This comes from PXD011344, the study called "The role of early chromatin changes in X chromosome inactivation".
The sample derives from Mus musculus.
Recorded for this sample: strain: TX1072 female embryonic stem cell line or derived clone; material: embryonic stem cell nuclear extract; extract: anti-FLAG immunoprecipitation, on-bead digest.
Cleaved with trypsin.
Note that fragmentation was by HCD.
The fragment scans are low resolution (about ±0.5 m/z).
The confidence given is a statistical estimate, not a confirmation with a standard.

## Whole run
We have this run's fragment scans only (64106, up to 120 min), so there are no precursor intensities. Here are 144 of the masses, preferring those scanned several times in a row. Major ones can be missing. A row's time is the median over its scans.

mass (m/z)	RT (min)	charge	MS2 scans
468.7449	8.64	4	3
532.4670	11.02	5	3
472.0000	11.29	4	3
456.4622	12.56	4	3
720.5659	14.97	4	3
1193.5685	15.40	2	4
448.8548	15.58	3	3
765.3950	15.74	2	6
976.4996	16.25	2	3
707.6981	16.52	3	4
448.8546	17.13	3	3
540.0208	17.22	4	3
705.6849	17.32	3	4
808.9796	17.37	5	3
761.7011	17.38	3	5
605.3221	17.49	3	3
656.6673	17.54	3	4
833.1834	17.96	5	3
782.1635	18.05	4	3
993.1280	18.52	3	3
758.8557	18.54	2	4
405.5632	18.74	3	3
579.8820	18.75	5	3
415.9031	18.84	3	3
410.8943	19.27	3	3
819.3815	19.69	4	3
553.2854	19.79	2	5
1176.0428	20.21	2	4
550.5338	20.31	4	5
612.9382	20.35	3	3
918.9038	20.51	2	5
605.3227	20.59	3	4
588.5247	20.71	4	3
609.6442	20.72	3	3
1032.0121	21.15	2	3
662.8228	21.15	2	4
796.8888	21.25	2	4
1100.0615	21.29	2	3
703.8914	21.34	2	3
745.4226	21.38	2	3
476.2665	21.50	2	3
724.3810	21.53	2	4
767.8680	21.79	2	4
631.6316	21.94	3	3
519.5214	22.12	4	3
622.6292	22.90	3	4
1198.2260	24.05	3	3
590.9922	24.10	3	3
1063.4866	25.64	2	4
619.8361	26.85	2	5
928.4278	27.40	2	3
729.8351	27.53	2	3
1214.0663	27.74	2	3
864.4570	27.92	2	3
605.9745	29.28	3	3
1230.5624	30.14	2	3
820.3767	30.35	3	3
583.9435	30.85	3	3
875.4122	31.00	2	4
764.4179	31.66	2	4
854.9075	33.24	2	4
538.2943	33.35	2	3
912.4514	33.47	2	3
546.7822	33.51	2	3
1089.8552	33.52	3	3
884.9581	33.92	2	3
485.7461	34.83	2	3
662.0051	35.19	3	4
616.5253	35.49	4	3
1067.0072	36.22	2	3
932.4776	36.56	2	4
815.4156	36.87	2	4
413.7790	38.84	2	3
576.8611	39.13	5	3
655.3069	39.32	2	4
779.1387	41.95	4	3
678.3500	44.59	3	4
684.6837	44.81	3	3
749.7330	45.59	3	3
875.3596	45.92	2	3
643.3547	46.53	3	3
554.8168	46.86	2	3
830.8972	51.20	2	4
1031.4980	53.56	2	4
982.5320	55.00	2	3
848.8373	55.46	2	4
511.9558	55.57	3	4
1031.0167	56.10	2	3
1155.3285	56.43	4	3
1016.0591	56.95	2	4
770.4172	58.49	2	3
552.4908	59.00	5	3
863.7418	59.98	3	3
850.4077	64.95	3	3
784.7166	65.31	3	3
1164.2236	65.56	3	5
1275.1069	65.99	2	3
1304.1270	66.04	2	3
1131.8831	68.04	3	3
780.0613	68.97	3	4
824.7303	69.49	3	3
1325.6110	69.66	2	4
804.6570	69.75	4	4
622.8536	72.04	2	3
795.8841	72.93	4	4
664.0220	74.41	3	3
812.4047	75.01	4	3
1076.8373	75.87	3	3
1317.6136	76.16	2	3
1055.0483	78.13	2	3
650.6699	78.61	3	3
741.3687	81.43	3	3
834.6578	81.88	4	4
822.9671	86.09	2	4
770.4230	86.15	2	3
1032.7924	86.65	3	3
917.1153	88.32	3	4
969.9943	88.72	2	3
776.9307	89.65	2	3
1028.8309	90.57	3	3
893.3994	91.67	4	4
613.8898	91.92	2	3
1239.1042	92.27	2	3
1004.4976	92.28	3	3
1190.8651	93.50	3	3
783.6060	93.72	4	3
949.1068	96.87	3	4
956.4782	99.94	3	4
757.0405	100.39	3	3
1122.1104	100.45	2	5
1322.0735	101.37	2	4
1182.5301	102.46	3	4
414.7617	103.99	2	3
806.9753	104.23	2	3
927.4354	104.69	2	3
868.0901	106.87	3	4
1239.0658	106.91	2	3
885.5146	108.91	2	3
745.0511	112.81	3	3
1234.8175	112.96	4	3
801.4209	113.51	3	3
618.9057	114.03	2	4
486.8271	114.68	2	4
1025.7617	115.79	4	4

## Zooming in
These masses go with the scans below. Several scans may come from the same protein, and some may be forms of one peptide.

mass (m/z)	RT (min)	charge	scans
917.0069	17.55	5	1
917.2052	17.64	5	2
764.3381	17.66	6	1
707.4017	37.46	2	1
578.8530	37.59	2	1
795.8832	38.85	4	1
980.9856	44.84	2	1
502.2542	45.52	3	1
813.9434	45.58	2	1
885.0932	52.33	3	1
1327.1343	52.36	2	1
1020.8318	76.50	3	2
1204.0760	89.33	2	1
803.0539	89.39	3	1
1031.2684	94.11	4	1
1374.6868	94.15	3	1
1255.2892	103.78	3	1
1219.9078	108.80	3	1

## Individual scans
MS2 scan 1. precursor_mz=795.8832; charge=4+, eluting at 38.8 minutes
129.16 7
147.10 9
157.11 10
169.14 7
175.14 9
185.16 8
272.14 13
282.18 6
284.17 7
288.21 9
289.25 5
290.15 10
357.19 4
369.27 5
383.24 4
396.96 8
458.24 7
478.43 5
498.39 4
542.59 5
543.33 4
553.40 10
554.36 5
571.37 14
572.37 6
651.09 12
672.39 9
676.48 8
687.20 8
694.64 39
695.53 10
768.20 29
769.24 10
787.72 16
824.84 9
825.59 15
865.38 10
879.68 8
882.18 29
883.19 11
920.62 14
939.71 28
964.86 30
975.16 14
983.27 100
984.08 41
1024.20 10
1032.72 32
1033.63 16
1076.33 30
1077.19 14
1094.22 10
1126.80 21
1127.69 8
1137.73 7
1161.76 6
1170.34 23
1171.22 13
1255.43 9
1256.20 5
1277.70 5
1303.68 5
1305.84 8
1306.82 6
Best hit: SSDPALTGLSTSVSDNNFSSEEPSRKNPTR
Chance of being right: 99%
Next best: none found
From: Partitioning defective 3 homolog (Pard3, Q99NH2)
Matched peaks:
  478.43 y8++
  651.09 y11++
  694.64 y12++
  768.20 y13++
  824.84 y14++
  882.18 y15++
  939.71 y16++
  983.27 y17++
  1032.72 y18++
  1076.33 y19++
  1126.80 y20++
  1170.34 y21++
  1255.43 y23++
  1305.84 y24++
  964.86 y27+++
  290.15 b3
  458.24 b5
  571.37 b6
  672.39 b7
  1303.68 b14
  272.14 b3-H2O
  369.27 b4-H2O
  553.40 b6-H2O
  147.10 a2
  157.11 y1-H2O or b2-H2O
  175.14 y1 or b2
  572.37 b6 13C

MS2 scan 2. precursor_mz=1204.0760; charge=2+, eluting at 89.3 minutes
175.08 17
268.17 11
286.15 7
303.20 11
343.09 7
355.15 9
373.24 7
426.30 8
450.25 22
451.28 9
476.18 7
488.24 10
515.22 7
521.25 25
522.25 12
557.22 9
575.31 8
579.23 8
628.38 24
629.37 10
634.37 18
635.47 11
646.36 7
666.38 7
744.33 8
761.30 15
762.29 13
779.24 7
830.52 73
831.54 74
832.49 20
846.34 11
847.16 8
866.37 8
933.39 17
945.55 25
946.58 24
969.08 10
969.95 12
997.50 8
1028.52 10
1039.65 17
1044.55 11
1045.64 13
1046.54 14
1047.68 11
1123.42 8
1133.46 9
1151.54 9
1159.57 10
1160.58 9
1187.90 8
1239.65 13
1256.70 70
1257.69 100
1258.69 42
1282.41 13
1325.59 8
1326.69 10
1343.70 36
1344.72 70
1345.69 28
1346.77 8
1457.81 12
Best hit: ATISDSADCSLSPDVDPVLAFQR
Chance of being right: 99%
Next best: none found
From: Partitioning defective 3 homolog (Pard3, Q99NH2)
Matched peaks:
  175.08 y1
  303.20 y2
  450.25 y3
  521.25 y4
  634.37 y5
  830.52 y7
  945.55 y8
  1044.55 y9
  1159.57 y10
  1256.70 y11
  1343.70 y12
  373.24 b4
  488.24 b5
  575.31 b6
  646.36 b7
  761.30 b8
  1151.54 b12
  1239.65 y11-NH3
  1325.59 y12-H2O
  1326.69 y12-NH3
  268.17 b3-H2O
  355.15 b4-H2O
  557.22 b6-H2O
  628.38 b7-H2O
  744.33 b8-NH3
  846.34 b9-H2O
  933.39 b10-H2O
  1046.54 b11-H2O
  1133.46 b12-H2O
  1123.42 a12
  451.28 y3 13C
  629.37 b7-H2O 13C
  1047.68 b11-H2O 13C
  1160.58 y10 13C

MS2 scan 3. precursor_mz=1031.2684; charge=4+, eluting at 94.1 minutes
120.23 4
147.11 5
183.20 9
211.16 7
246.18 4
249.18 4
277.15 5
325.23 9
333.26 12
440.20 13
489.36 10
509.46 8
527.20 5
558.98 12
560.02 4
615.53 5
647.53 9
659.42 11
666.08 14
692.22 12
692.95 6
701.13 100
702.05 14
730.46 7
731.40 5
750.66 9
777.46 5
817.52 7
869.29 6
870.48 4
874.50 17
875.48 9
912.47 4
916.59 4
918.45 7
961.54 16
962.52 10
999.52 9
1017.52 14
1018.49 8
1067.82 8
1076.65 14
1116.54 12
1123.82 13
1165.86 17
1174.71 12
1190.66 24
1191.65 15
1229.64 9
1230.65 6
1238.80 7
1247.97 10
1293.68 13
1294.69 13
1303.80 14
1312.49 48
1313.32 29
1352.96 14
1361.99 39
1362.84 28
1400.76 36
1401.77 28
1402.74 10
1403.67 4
Best hit: ETKAEDEDVVLTPDGTREFLTFEVPLNDSGSAGLGVSVK
Chance of being right: 99%
Next best: none found
From: Partitioning defective 3 homolog (Pard3, Q99NH2)
Matched peaks:
  147.11 y1
  246.18 y2
  333.26 y3
  489.36 y5
  659.42 y7
  730.46 y8
  817.52 y9
  874.50 y10
  961.54 y11
  1076.65 y12
  1190.66 y13
  1303.80 y14
  1400.76 y15
  701.13 y15++
  750.66 y16++
  918.45 b8
  1017.52 b9
  509.46 b9++
  1116.54 b10
  558.98 b10++
  1229.64 b11
  615.53 b11++
  666.08 b12++
  1123.82 b20++
  1247.97 b22++
  1312.49 b23++
  1361.99 b24++
  999.52 b9-H2O
  1238.80 b22-H2O++
  120.23 F immonium
  875.48 y10 13C
  962.52 y11 13C
  1018.49 b9 13C
  1191.65 y13 13C
  1230.65 b11 13C
  1401.77 y15 13C

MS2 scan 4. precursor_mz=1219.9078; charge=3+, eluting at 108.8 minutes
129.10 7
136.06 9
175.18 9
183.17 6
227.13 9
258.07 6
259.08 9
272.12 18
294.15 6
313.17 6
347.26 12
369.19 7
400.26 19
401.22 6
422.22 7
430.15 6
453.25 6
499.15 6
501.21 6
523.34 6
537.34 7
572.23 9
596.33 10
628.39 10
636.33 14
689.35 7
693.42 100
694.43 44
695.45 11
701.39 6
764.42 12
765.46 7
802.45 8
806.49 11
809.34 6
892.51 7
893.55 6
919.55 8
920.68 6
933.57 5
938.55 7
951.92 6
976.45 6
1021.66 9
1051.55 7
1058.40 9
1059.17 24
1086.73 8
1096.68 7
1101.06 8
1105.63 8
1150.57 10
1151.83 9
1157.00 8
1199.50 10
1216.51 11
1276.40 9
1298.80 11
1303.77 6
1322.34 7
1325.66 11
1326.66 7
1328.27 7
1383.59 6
Best hit: VVNPLIGLLGEYGGDSDYEEEEEEEQAPPVQPR
Chance of being right: 99%
Next best: none found
From: RNA binding motif protein 6 (Rbm6, S4R1W5)
Matched peaks:
  175.18 y1
  272.12 y2
  400.26 y3
  499.15 y4
  596.33 y5
  764.42 y7
  892.51 y8
  1021.66 y9
  1150.57 y10
  313.17 b3
  523.34 b5
  636.33 b6
  806.49 b8
  919.55 b9
  1105.63 b11
  1325.66 b13
  1383.59 b25++
  347.26 y6++ or b7++
  693.42 y6 or b7
  136.06 Y immonium
  401.22 y3 13C
  765.46 y7 13C
  920.68 b9 13C
  1326.66 b13 13C

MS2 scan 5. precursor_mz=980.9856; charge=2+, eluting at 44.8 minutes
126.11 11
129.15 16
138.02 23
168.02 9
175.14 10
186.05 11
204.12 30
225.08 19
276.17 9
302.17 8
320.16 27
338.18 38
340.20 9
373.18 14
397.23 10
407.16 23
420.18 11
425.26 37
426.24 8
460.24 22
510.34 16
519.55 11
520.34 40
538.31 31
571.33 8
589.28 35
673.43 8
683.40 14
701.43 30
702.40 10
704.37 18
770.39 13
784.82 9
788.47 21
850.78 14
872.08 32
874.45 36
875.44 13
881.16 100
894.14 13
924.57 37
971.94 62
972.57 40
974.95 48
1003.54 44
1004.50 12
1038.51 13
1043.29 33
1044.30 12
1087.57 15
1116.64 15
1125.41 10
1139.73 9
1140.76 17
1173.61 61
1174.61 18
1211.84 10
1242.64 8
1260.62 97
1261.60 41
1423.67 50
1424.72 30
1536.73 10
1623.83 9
Best hit: ISHSLYSGIEGLDESPTR
Chance of being right: 99%
Next best: none found
From: Partitioning defective 3 homolog (Pard3, Q99NH2)
Matched peaks:
  175.14 y1
  276.17 y2
  373.18 y3
  460.24 y4
  589.28 y5
  704.37 y6
  874.45 y8
  1003.54 y9
  1116.64 y10
  1173.61 y11
  1260.62 y12
  1423.67 y13
  1536.73 y14
  1623.83 y15
  881.16 y16++
  924.57 y17++
  338.18 b3
  425.26 b4
  538.31 b5
  701.43 b6
  788.47 b7
  1087.57 b10
  894.14 b17++
  571.33 y5-H2O
  1242.64 y12-H2O
  872.08 y16-H2O++
  320.16 b3-H2O
  407.16 b4-H2O
  520.34 b5-H2O
  683.40 b6-H2O
  770.39 b7-H2O
  397.23 a4
  510.34 a5
  673.43 a6
  971.94 parent-H2O++
  426.24 b4 13C
  702.40 b6 13C
  875.44 y8 13C
  1004.50 y9 13C
  1174.61 y11 13C
  1261.60 y12 13C
  1424.72 y13 13C

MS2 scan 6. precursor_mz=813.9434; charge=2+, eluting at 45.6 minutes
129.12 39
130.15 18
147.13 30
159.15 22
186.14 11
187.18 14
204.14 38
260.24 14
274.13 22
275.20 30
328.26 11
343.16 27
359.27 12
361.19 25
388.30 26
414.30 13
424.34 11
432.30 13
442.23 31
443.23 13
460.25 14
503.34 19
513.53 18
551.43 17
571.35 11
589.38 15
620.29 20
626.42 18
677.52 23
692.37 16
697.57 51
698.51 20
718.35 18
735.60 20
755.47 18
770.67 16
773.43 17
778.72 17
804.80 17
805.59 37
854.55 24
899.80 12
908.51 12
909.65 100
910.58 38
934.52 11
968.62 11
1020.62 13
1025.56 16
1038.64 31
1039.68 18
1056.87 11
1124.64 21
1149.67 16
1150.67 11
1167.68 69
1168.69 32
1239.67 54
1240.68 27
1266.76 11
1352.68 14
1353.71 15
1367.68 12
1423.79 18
Best hit: AGDRLIEVNGVDLAGK
Chance of being right: 99%
Next best: none found
From: Partitioning defective 3 homolog (Pard3, Q99NH2)
Matched peaks:
  147.13 y1
  204.14 y2
  275.20 y3
  388.30 y4
  503.34 y5
  773.43 y8
  692.37 y13++
  778.72 y15++
  129.12 b2
  626.42 b6
  755.47 b7
  854.55 b8
  968.62 b9
  1025.56 b10
  1124.64 b11
  1239.67 b12
  1352.68 b13
  1423.79 b14
  186.14 y2-H2O
  187.18 y2-NH3
  1240.68 b12 13C

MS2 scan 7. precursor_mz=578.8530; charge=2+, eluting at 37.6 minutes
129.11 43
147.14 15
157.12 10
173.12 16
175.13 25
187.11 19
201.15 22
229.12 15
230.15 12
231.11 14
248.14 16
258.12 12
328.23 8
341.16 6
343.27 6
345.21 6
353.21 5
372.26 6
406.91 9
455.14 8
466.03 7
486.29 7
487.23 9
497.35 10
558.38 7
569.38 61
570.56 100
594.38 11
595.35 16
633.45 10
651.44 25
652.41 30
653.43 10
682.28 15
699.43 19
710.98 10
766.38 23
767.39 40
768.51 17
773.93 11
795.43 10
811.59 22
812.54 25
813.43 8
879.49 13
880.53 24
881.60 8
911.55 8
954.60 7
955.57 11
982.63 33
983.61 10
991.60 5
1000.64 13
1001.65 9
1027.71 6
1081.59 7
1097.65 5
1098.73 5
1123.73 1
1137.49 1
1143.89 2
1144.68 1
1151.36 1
Best hit: RGMIQLIVAR
Chance of being right: 99%
Next best: none found
From: Partitioning defective 3 homolog (Pard3, Q99NH2)
Matched peaks:
  175.13 y1
  1000.64 y9
  911.55 b8
  982.63 b9
  157.12 y1-H2O
  229.12 y2-NH3
  129.11 a1
  558.38 a5
  954.60 a9
  406.91 y7++ or b7++
  699.43 y6 or b6
  812.54 y7 or b7
  1001.65 y9 13C

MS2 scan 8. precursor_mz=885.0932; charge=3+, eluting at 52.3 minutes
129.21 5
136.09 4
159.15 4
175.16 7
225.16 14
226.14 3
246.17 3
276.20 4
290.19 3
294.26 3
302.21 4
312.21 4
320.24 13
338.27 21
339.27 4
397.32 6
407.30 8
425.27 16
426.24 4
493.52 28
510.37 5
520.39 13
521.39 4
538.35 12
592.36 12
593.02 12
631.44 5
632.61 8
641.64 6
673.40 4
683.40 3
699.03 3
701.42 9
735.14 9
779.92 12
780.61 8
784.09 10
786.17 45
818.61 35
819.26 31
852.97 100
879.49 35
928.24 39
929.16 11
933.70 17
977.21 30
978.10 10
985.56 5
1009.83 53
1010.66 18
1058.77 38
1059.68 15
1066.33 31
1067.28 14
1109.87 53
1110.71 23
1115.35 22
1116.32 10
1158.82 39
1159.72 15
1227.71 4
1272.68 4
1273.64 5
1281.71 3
Compared with scan 5, this peptide measures about 692.30 Da heavier. Recurring here: that scan's b3, b4, b5, b6 and y1. Moved by the same mass: scan 5's y5 to 1281.71 (y11 here).
Best hit: ISHSLYSGIEGLDES[Phospho]PTRNAALSR
Chance of being right: 85%
Next best: none found
From: Partitioning defective 3 homolog (Pard3, Q99NH2)
Matched peaks:
  175.16 y1
  631.44 y6
  985.56 y9
  493.52 y9++
  1281.71 y11
  699.03 y12++
  784.09 y14++
  933.70 y17++
  977.21 y18++
  1058.77 y19++
  1115.35 y20++
  1158.82 y21++
  818.61 y22+++
  338.27 b3
  425.27 b4
  538.35 b5
  701.42 b6
  592.36 y11-H3PO4++
  735.14 y14-H3PO4++
  928.24 y18-H3PO4++
  1009.83 y19-H3PO4++
  1066.33 y20-H3PO4++
  1109.87 y21-H3PO4++
  320.24 b3-H2O
  407.30 b4-H2O
  520.39 b5-H2O
  683.40 b6-H2O
  786.17 b15-H3PO4++
  510.37 a5
  879.49 parent-H2O+++
  136.09 Y immonium
  426.24 b4 13C
  521.39 b5-H2O 13C

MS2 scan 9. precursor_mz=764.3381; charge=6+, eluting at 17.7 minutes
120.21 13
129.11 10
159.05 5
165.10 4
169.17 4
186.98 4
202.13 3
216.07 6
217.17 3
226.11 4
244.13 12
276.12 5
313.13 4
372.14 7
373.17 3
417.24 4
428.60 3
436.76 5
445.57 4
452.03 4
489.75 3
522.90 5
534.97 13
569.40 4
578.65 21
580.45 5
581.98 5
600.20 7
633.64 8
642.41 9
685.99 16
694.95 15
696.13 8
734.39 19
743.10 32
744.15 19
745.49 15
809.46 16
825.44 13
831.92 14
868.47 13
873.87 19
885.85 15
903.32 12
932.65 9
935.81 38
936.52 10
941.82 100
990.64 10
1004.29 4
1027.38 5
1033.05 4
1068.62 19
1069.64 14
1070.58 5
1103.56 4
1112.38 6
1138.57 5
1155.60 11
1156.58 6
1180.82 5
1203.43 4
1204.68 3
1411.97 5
Best hit: GEFEHSETREGETQSGTFEHESQSDFQNSQSPVQEQDKPK
Chance of being right: 99%
Next best: none found
From: RNA binding motif protein 6 (Rbm6, S4R1W5)
Matched peaks:
  244.13 y2
  372.14 y3
  436.76 y7++
  1068.62 y9
  534.97 y9++
  1155.60 y10
  578.65 y10++
  642.41 y11++
  743.10 y13++
  186.98 b2
  600.20 b5
  694.95 b12++
  745.49 b13++
  809.46 b14++
  903.32 b24+++
  941.82 b25+++
  990.64 b26+++
  129.11 y1-H2O
  226.11 y2-H2O
  169.17 b2-H2O
  159.05 a2
  685.99 y12++ or b12-H2O++
  935.81 b25-H2O+++ or b25-NH3+++
  120.21 F immonium
  1069.64 y9 13C
  1156.58 y10 13C

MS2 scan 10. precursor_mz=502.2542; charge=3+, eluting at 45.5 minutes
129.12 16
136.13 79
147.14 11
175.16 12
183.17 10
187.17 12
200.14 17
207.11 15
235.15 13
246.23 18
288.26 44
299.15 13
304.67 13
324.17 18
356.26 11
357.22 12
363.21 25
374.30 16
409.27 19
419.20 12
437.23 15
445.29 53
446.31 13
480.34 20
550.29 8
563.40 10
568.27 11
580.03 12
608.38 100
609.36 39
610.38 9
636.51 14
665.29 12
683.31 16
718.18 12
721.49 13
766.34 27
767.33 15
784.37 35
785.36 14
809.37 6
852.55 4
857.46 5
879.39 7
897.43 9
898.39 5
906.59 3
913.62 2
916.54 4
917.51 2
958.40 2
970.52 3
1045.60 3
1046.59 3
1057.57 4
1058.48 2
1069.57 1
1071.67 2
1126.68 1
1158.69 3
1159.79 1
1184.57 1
Best hit: EGHLMDTLYAQVK
Chance of being right: 99%
Next best: none found
From: Partitioning defective 3 homolog (Pard3, Q99NH2)
Matched peaks:
  147.14 y1
  246.23 y2
  374.30 y3
  445.29 y4
  608.38 y5
  304.67 y5++
  721.49 y6
  187.17 b2
  324.17 b3
  437.23 b4
  568.27 b5
  683.31 b6
  784.37 b7
  897.43 b8
  129.12 y1-H2O
  356.26 y3-H2O
  357.22 y3-NH3
  419.20 b4-H2O
  550.29 b5-H2O
  665.29 b6-H2O
  766.34 b7-H2O
  879.39 b8-H2O
  409.27 a4
  136.13 Y immonium
  446.31 y4 13C
  609.36 y5 13C
  767.33 b7-H2O 13C
  785.36 b7 13C
  898.39 b8 13C

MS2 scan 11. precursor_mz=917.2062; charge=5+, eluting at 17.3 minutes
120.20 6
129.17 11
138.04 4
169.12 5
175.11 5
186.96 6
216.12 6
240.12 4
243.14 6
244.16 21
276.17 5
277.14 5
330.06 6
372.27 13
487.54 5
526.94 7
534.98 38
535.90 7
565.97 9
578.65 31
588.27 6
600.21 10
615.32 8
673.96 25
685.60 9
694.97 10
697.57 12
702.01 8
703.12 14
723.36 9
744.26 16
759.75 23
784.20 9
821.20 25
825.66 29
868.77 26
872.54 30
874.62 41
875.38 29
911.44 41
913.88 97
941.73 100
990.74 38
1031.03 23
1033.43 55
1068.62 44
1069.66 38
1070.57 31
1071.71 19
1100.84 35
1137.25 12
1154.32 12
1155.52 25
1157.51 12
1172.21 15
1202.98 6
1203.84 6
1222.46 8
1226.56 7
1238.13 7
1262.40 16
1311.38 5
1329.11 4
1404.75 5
Best hit: GEFEHSETREGETQSGTFEHESQSDFQNSQSPVQEQDKPK isolated at M+1
Chance of being right: 85%
Next best: none found
From: RNA binding motif protein 6 (Rbm6, S4R1W5)
Matched peaks:
  244.16 y2
  372.27 y3
  615.32 y5
  744.26 y6
  872.54 y7
  1068.62 y9
  534.98 y9++
  1155.52 y10
  578.65 y10++
  600.21 b5
  694.97 b12++
  759.75 b20+++
  1202.98 b21++
  941.73 b25+++
  990.74 b26+++
  1033.43 b27+++
  1172.21 b31+++
  129.17 y1-H2O
  169.12 b2-H2O
  1222.46 y32+++ or y21++
  120.20 F immonium

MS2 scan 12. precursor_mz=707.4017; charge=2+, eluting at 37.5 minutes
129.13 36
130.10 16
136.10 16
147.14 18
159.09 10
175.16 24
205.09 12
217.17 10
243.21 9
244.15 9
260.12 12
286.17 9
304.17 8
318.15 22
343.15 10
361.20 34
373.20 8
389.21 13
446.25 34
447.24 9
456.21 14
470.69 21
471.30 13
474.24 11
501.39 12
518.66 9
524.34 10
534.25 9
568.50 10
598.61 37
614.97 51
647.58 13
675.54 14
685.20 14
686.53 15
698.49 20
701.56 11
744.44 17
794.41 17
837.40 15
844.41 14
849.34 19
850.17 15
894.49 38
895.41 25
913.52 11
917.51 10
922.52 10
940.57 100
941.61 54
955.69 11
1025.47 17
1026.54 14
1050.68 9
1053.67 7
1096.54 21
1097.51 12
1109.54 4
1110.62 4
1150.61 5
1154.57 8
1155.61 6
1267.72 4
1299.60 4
Best hit: TSDGIPVKDLQLK
Chance of being right: 99%
Next best: none found
From: RNA binding motif protein 6 (Rbm6, S4R1W5)
Matched peaks:
  147.14 y1
  260.12 y2
  501.39 y4
  744.44 y6
  373.20 y6++
  940.57 y8
  1053.67 y9
  1110.62 y10
  304.17 b3
  361.20 b4
  474.24 b5
  913.52 b9
  1154.57 b11
  1267.72 b12
  129.13 y1-H2O
  243.21 y2-NH3
  922.52 y8-H2O
  286.17 b3-H2O
  343.15 b4-H2O
  456.21 b5-H2O
  446.25 a5
  698.49 parent-H2O++
  941.61 y8 13C
  1155.61 b11 13C

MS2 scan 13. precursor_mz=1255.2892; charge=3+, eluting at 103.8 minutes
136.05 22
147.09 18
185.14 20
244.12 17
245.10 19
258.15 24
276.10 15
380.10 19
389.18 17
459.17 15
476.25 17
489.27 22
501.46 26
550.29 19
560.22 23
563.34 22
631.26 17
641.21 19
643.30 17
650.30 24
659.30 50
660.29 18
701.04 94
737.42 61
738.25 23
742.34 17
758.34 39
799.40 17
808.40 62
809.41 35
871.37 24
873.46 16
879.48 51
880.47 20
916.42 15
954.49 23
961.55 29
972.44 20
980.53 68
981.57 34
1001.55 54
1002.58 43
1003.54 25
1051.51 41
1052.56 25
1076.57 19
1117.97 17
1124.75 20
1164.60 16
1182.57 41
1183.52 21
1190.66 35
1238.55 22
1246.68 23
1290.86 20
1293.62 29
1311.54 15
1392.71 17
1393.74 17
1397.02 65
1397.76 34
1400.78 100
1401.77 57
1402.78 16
Compared with scan 3, this peptide measures about 358.20 Da lighter. The peaks in common include scan 3's y1, y5, y11, y12, y13, y15 and y15++. Shifted by that mass, divided by the ion's charge: that scan's b8 to 560.22 (b5 here), b9 to 659.30 (b6 here), b10 to 758.34 (b7 here), b11 to 871.37 (b8 here), b24++ to 1182.57 (b21++ here).
Best hit: AEDEDVVLTPDGTREFLTFEVPLNDSGSAGLGVSVK
Chance of being right: 90%
Next best: none found
From: Partitioning defective 3 homolog (Pard3, Q99NH2)
Matched peaks:
  147.09 y1
  489.27 y5
  245.10 y5++
  961.55 y11
  1076.57 y12
  1190.66 y13
  1400.78 y15
  701.04 y15++
  808.40 y23+++
  1290.86 y25++
  1397.02 y27++
  560.22 b5
  659.30 b6
  758.34 b7
  871.37 b8
  972.44 b9
  1182.57 b21++
  799.40 y9-H2O
  641.21 b6-H2O
  954.49 b9-H2O
  1051.51 b10-H2O
  631.26 a6
  1124.75 y22-H2O++ or b20-NH3++
  660.29 b6 13C
  1052.56 b10-H2O 13C
  1401.77 y15 13C

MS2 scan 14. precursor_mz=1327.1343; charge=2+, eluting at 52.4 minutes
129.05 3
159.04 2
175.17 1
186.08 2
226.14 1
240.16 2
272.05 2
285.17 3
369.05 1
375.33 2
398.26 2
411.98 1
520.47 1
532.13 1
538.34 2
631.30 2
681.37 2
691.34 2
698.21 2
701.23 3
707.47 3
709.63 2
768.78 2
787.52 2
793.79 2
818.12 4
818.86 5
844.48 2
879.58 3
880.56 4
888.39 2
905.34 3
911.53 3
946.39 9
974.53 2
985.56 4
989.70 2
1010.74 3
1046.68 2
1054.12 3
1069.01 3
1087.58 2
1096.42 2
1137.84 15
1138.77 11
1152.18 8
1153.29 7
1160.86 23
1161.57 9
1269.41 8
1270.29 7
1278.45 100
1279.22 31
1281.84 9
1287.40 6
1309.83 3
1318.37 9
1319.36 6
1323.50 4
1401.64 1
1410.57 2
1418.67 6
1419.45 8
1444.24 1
Same neutral mass as scan 8, at another charge and at about the same time. The peaks in common include that scan's b5, b6, y1, y6, y9 and y11.
Best hit: ISHSLYSGIEGLDES[Phospho]PTRNAALSR
Chance of being right: 90%
Next best: none found
From: Partitioning defective 3 homolog (Pard3, Q99NH2)
Matched peaks:
  175.17 y1
  375.33 y3
  631.30 y6
  787.52 y7
  888.39 y8
  985.56 y9
  1281.84 y11
  538.34 b5
  701.23 b6
  1087.58 b10
  1278.45 parent-H3PO4++
  1318.37 parent-H2O++

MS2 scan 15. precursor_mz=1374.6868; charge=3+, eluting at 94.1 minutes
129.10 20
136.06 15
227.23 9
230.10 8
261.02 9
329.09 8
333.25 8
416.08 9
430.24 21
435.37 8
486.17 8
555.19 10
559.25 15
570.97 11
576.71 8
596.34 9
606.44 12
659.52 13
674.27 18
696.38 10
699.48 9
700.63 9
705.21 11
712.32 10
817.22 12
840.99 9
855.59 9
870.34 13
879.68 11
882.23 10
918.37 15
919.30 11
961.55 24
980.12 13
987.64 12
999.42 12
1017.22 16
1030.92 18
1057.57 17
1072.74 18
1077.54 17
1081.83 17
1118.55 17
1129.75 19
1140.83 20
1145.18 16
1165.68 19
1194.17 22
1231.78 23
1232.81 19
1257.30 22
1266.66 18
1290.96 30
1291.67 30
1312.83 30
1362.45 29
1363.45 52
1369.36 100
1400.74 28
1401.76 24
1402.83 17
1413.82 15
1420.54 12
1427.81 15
Same neutral mass as scan 3, at another charge and at about the same time. Shared peaks include that scan's b8, y3, y7, y11 and y15.
Best hit: ETKAEDEDVVLTPDGTREFLTFEVPLNDSGSAGLGVSVK
Chance of being right: 90%
Next best: none found
From: Partitioning defective 3 homolog (Pard3, Q99NH2)
Matched peaks:
  333.25 y3
  659.52 y7
  961.55 y11
  1400.74 y15
  1290.96 y25++
  1231.78 y35+++
  430.24 b4
  559.25 b5
  674.27 b6
  918.37 b8
  1427.81 b13
  129.10 y1-H2O
  999.42 b9-H2O
  1401.76 y15 13C

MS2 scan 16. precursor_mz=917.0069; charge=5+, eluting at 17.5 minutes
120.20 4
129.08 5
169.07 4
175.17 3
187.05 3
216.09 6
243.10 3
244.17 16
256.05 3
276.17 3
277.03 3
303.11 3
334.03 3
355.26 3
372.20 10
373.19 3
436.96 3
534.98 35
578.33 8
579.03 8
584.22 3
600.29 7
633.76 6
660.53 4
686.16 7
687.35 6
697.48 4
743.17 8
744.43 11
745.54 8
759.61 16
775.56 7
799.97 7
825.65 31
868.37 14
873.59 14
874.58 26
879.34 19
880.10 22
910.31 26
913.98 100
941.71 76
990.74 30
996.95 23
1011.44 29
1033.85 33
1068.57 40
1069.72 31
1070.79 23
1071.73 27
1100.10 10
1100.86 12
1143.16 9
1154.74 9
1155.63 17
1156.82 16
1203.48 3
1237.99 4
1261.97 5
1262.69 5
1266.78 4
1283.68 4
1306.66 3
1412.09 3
The same neutral mass as scan 9, at another charge and at about the same time. Recurring here: scan 9's y2, y3, y7++, y9, y9++, y10, y10++ and y13++.
Best hit: GEFEHSETREGETQSGTFEHESQSDFQNSQSPVQEQDKPK
Chance of being right: 99%
Next best: none found
From: RNA binding motif protein 6 (Rbm6, S4R1W5)
Matched peaks:
  244.17 y2
  372.20 y3
  744.43 y6
  436.96 y7++
  1068.57 y9
  534.98 y9++
  1155.63 y10
  578.33 y10++
  1283.68 y11
  743.17 y13++
  187.05 b2
  334.03 b3
  600.29 b5
  759.61 b20+++
  941.71 b25+++
  990.74 b26+++
  1100.10 b29+++
  1143.16 b30+++
  129.08 y1-H2O
  355.26 y3-NH3
  1266.78 y11-NH3
  169.07 b2-H2O
  120.20 F immonium
  373.19 y3 13C
  1069.72 y9 13C

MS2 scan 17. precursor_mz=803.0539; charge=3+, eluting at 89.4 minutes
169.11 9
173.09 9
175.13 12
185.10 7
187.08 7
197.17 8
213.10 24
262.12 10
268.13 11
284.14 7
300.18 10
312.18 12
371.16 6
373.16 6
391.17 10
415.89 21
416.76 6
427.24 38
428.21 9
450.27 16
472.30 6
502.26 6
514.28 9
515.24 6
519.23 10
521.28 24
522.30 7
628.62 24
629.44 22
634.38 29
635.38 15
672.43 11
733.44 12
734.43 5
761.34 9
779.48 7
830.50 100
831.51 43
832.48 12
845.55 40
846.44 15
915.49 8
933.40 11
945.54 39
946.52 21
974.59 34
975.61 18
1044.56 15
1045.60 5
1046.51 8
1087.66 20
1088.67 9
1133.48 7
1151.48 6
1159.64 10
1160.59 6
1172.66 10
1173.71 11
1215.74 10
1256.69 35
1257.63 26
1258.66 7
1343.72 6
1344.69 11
Same neutral mass as scan 2, in a different charge state and at about the same time. The peaks in common include scan 2's y4, y5, y7, y8, y9, y10, y11 and y12.
Best hit: ATISDSADCSLSPDVDPVLAFQR
Chance of being right: 99%
Next best: none found
From: Partitioning defective 3 homolog (Pard3, Q99NH2)
Matched peaks:
  175.13 y1
  450.27 y3
  521.28 y4
  634.38 y5
  733.44 y6
  830.50 y7
  415.89 y7++
  945.54 y8
  1044.56 y9
  1159.64 y10
  1256.69 y11
  1343.72 y12
  672.43 y12++
  173.09 b2
  373.16 b4
  187.08 b4++
  761.34 b8
  1151.48 b12
  268.13 b3-H2O
  933.40 b10-H2O
  1133.48 b12-H2O
  522.30 y4 13C
  635.38 y5 13C
  734.43 y6 13C
  831.51 y7 13C
  946.52 y8 13C
  1045.60 y9 13C
  1160.59 y10 13C
  1257.63 y11 13C

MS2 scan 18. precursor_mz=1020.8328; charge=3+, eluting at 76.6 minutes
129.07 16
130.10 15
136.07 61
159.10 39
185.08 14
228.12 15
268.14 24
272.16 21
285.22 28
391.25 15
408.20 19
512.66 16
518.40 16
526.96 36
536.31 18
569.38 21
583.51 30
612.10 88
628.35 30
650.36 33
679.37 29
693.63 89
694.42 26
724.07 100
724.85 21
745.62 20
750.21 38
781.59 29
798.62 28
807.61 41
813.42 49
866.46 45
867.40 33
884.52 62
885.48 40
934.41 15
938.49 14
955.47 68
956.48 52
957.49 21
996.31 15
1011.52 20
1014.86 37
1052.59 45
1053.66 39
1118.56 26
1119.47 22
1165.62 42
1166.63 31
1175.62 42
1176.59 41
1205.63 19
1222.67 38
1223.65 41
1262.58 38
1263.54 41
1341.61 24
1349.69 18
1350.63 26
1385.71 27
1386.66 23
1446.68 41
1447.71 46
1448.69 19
Best hit: GEIGAPGAKGEAGPTGPMGAMGPLGPRGMPGER
Chance of being right: 55%
Next best: none found
From: Collagen alpha-2(V) chain (Col5a2, Q3U962), if the peptide is right
Matched peaks:
  1223.65 y12
  807.61 y16++
  884.52 y18++
  391.25 b9++
  1447.71 b17
  938.49 y9-H2O
  1205.63 y12-H2O
  798.62 y16-H2O++
  1341.61 b30-H2O++
  159.10 a2
  272.16 a3
  781.59 b9 or b18-NH3++
  1350.63 b16 or b30++
  1014.86 parent-H2O+++
  1448.69 b17 13C

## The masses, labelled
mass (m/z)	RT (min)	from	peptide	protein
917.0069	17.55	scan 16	GEFEHSETREGETQSGTFEHESQSDFQNSQSPVQEQDKPK	Rbm6
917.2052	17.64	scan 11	GEFEHSETREGETQSGTFEHESQSDFQNSQSPVQEQDKPK isolated at M+1	Rbm6
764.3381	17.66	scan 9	GEFEHSETREGETQSGTFEHESQSDFQNSQSPVQEQDKPK	Rbm6
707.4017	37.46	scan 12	TSDGIPVKDLQLK	Rbm6
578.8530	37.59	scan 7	RGMIQLIVAR	Pard3
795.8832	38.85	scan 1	SSDPALTGLSTSVSDNNFSSEEPSRKNPTR	Pard3
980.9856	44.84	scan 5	ISHSLYSGIEGLDESPTR	Pard3
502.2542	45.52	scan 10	EGHLMDTLYAQVK	Pard3
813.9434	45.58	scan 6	AGDRLIEVNGVDLAGK	Pard3
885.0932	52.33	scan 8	ISHSLYSGIEGLDES[Phospho]PTRNAALSR	Pard3
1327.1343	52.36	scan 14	ISHSLYSGIEGLDES[Phospho]PTRNAALSR	Pard3
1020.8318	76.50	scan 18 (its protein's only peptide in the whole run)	GEIGAPGAKGEAGPTGPMGAMGPLGPRGMPGER (uncertain)	Col5a2, if the peptide is right (rests on one peptide)
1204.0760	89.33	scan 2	ATISDSADCSLSPDVDPVLAFQR	Pard3
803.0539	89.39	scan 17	ATISDSADCSLSPDVDPVLAFQR	Pard3
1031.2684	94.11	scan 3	ETKAEDEDVVLTPDGTREFLTFEVPLNDSGSAGLGVSVK	Pard3
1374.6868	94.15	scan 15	ETKAEDEDVVLTPDGTREFLTFEVPLNDSGSAGLGVSVK	Pard3
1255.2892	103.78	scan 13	AEDEDVVLTPDGTREFLTFEVPLNDSGSAGLGVSVK	Pard3
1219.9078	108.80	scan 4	VVNPLIGLLGEYGGDSDYEEEEEEEQAPPVQPR	Rbm6

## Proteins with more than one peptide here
- Scans 1, 2, 3, 5, 6, 7, 8, 10, 13, 14, 15 and 17: 9 peptides of Partitioning defective 3 homolog (Pard3, Q99NH2). These scans cover residues 143-172, 507-522, 568-606, 673-682, 714-737, 795-817 and 1115-1127 of its 1333 residues.
- Scans 4, 9, 11, 12 and 16: 3 peptides of RNA binding motif protein 6 (Rbm6, S4R1W5). These scans cover residues 332-371, 478-490 and 894-926 of its 1118 residues.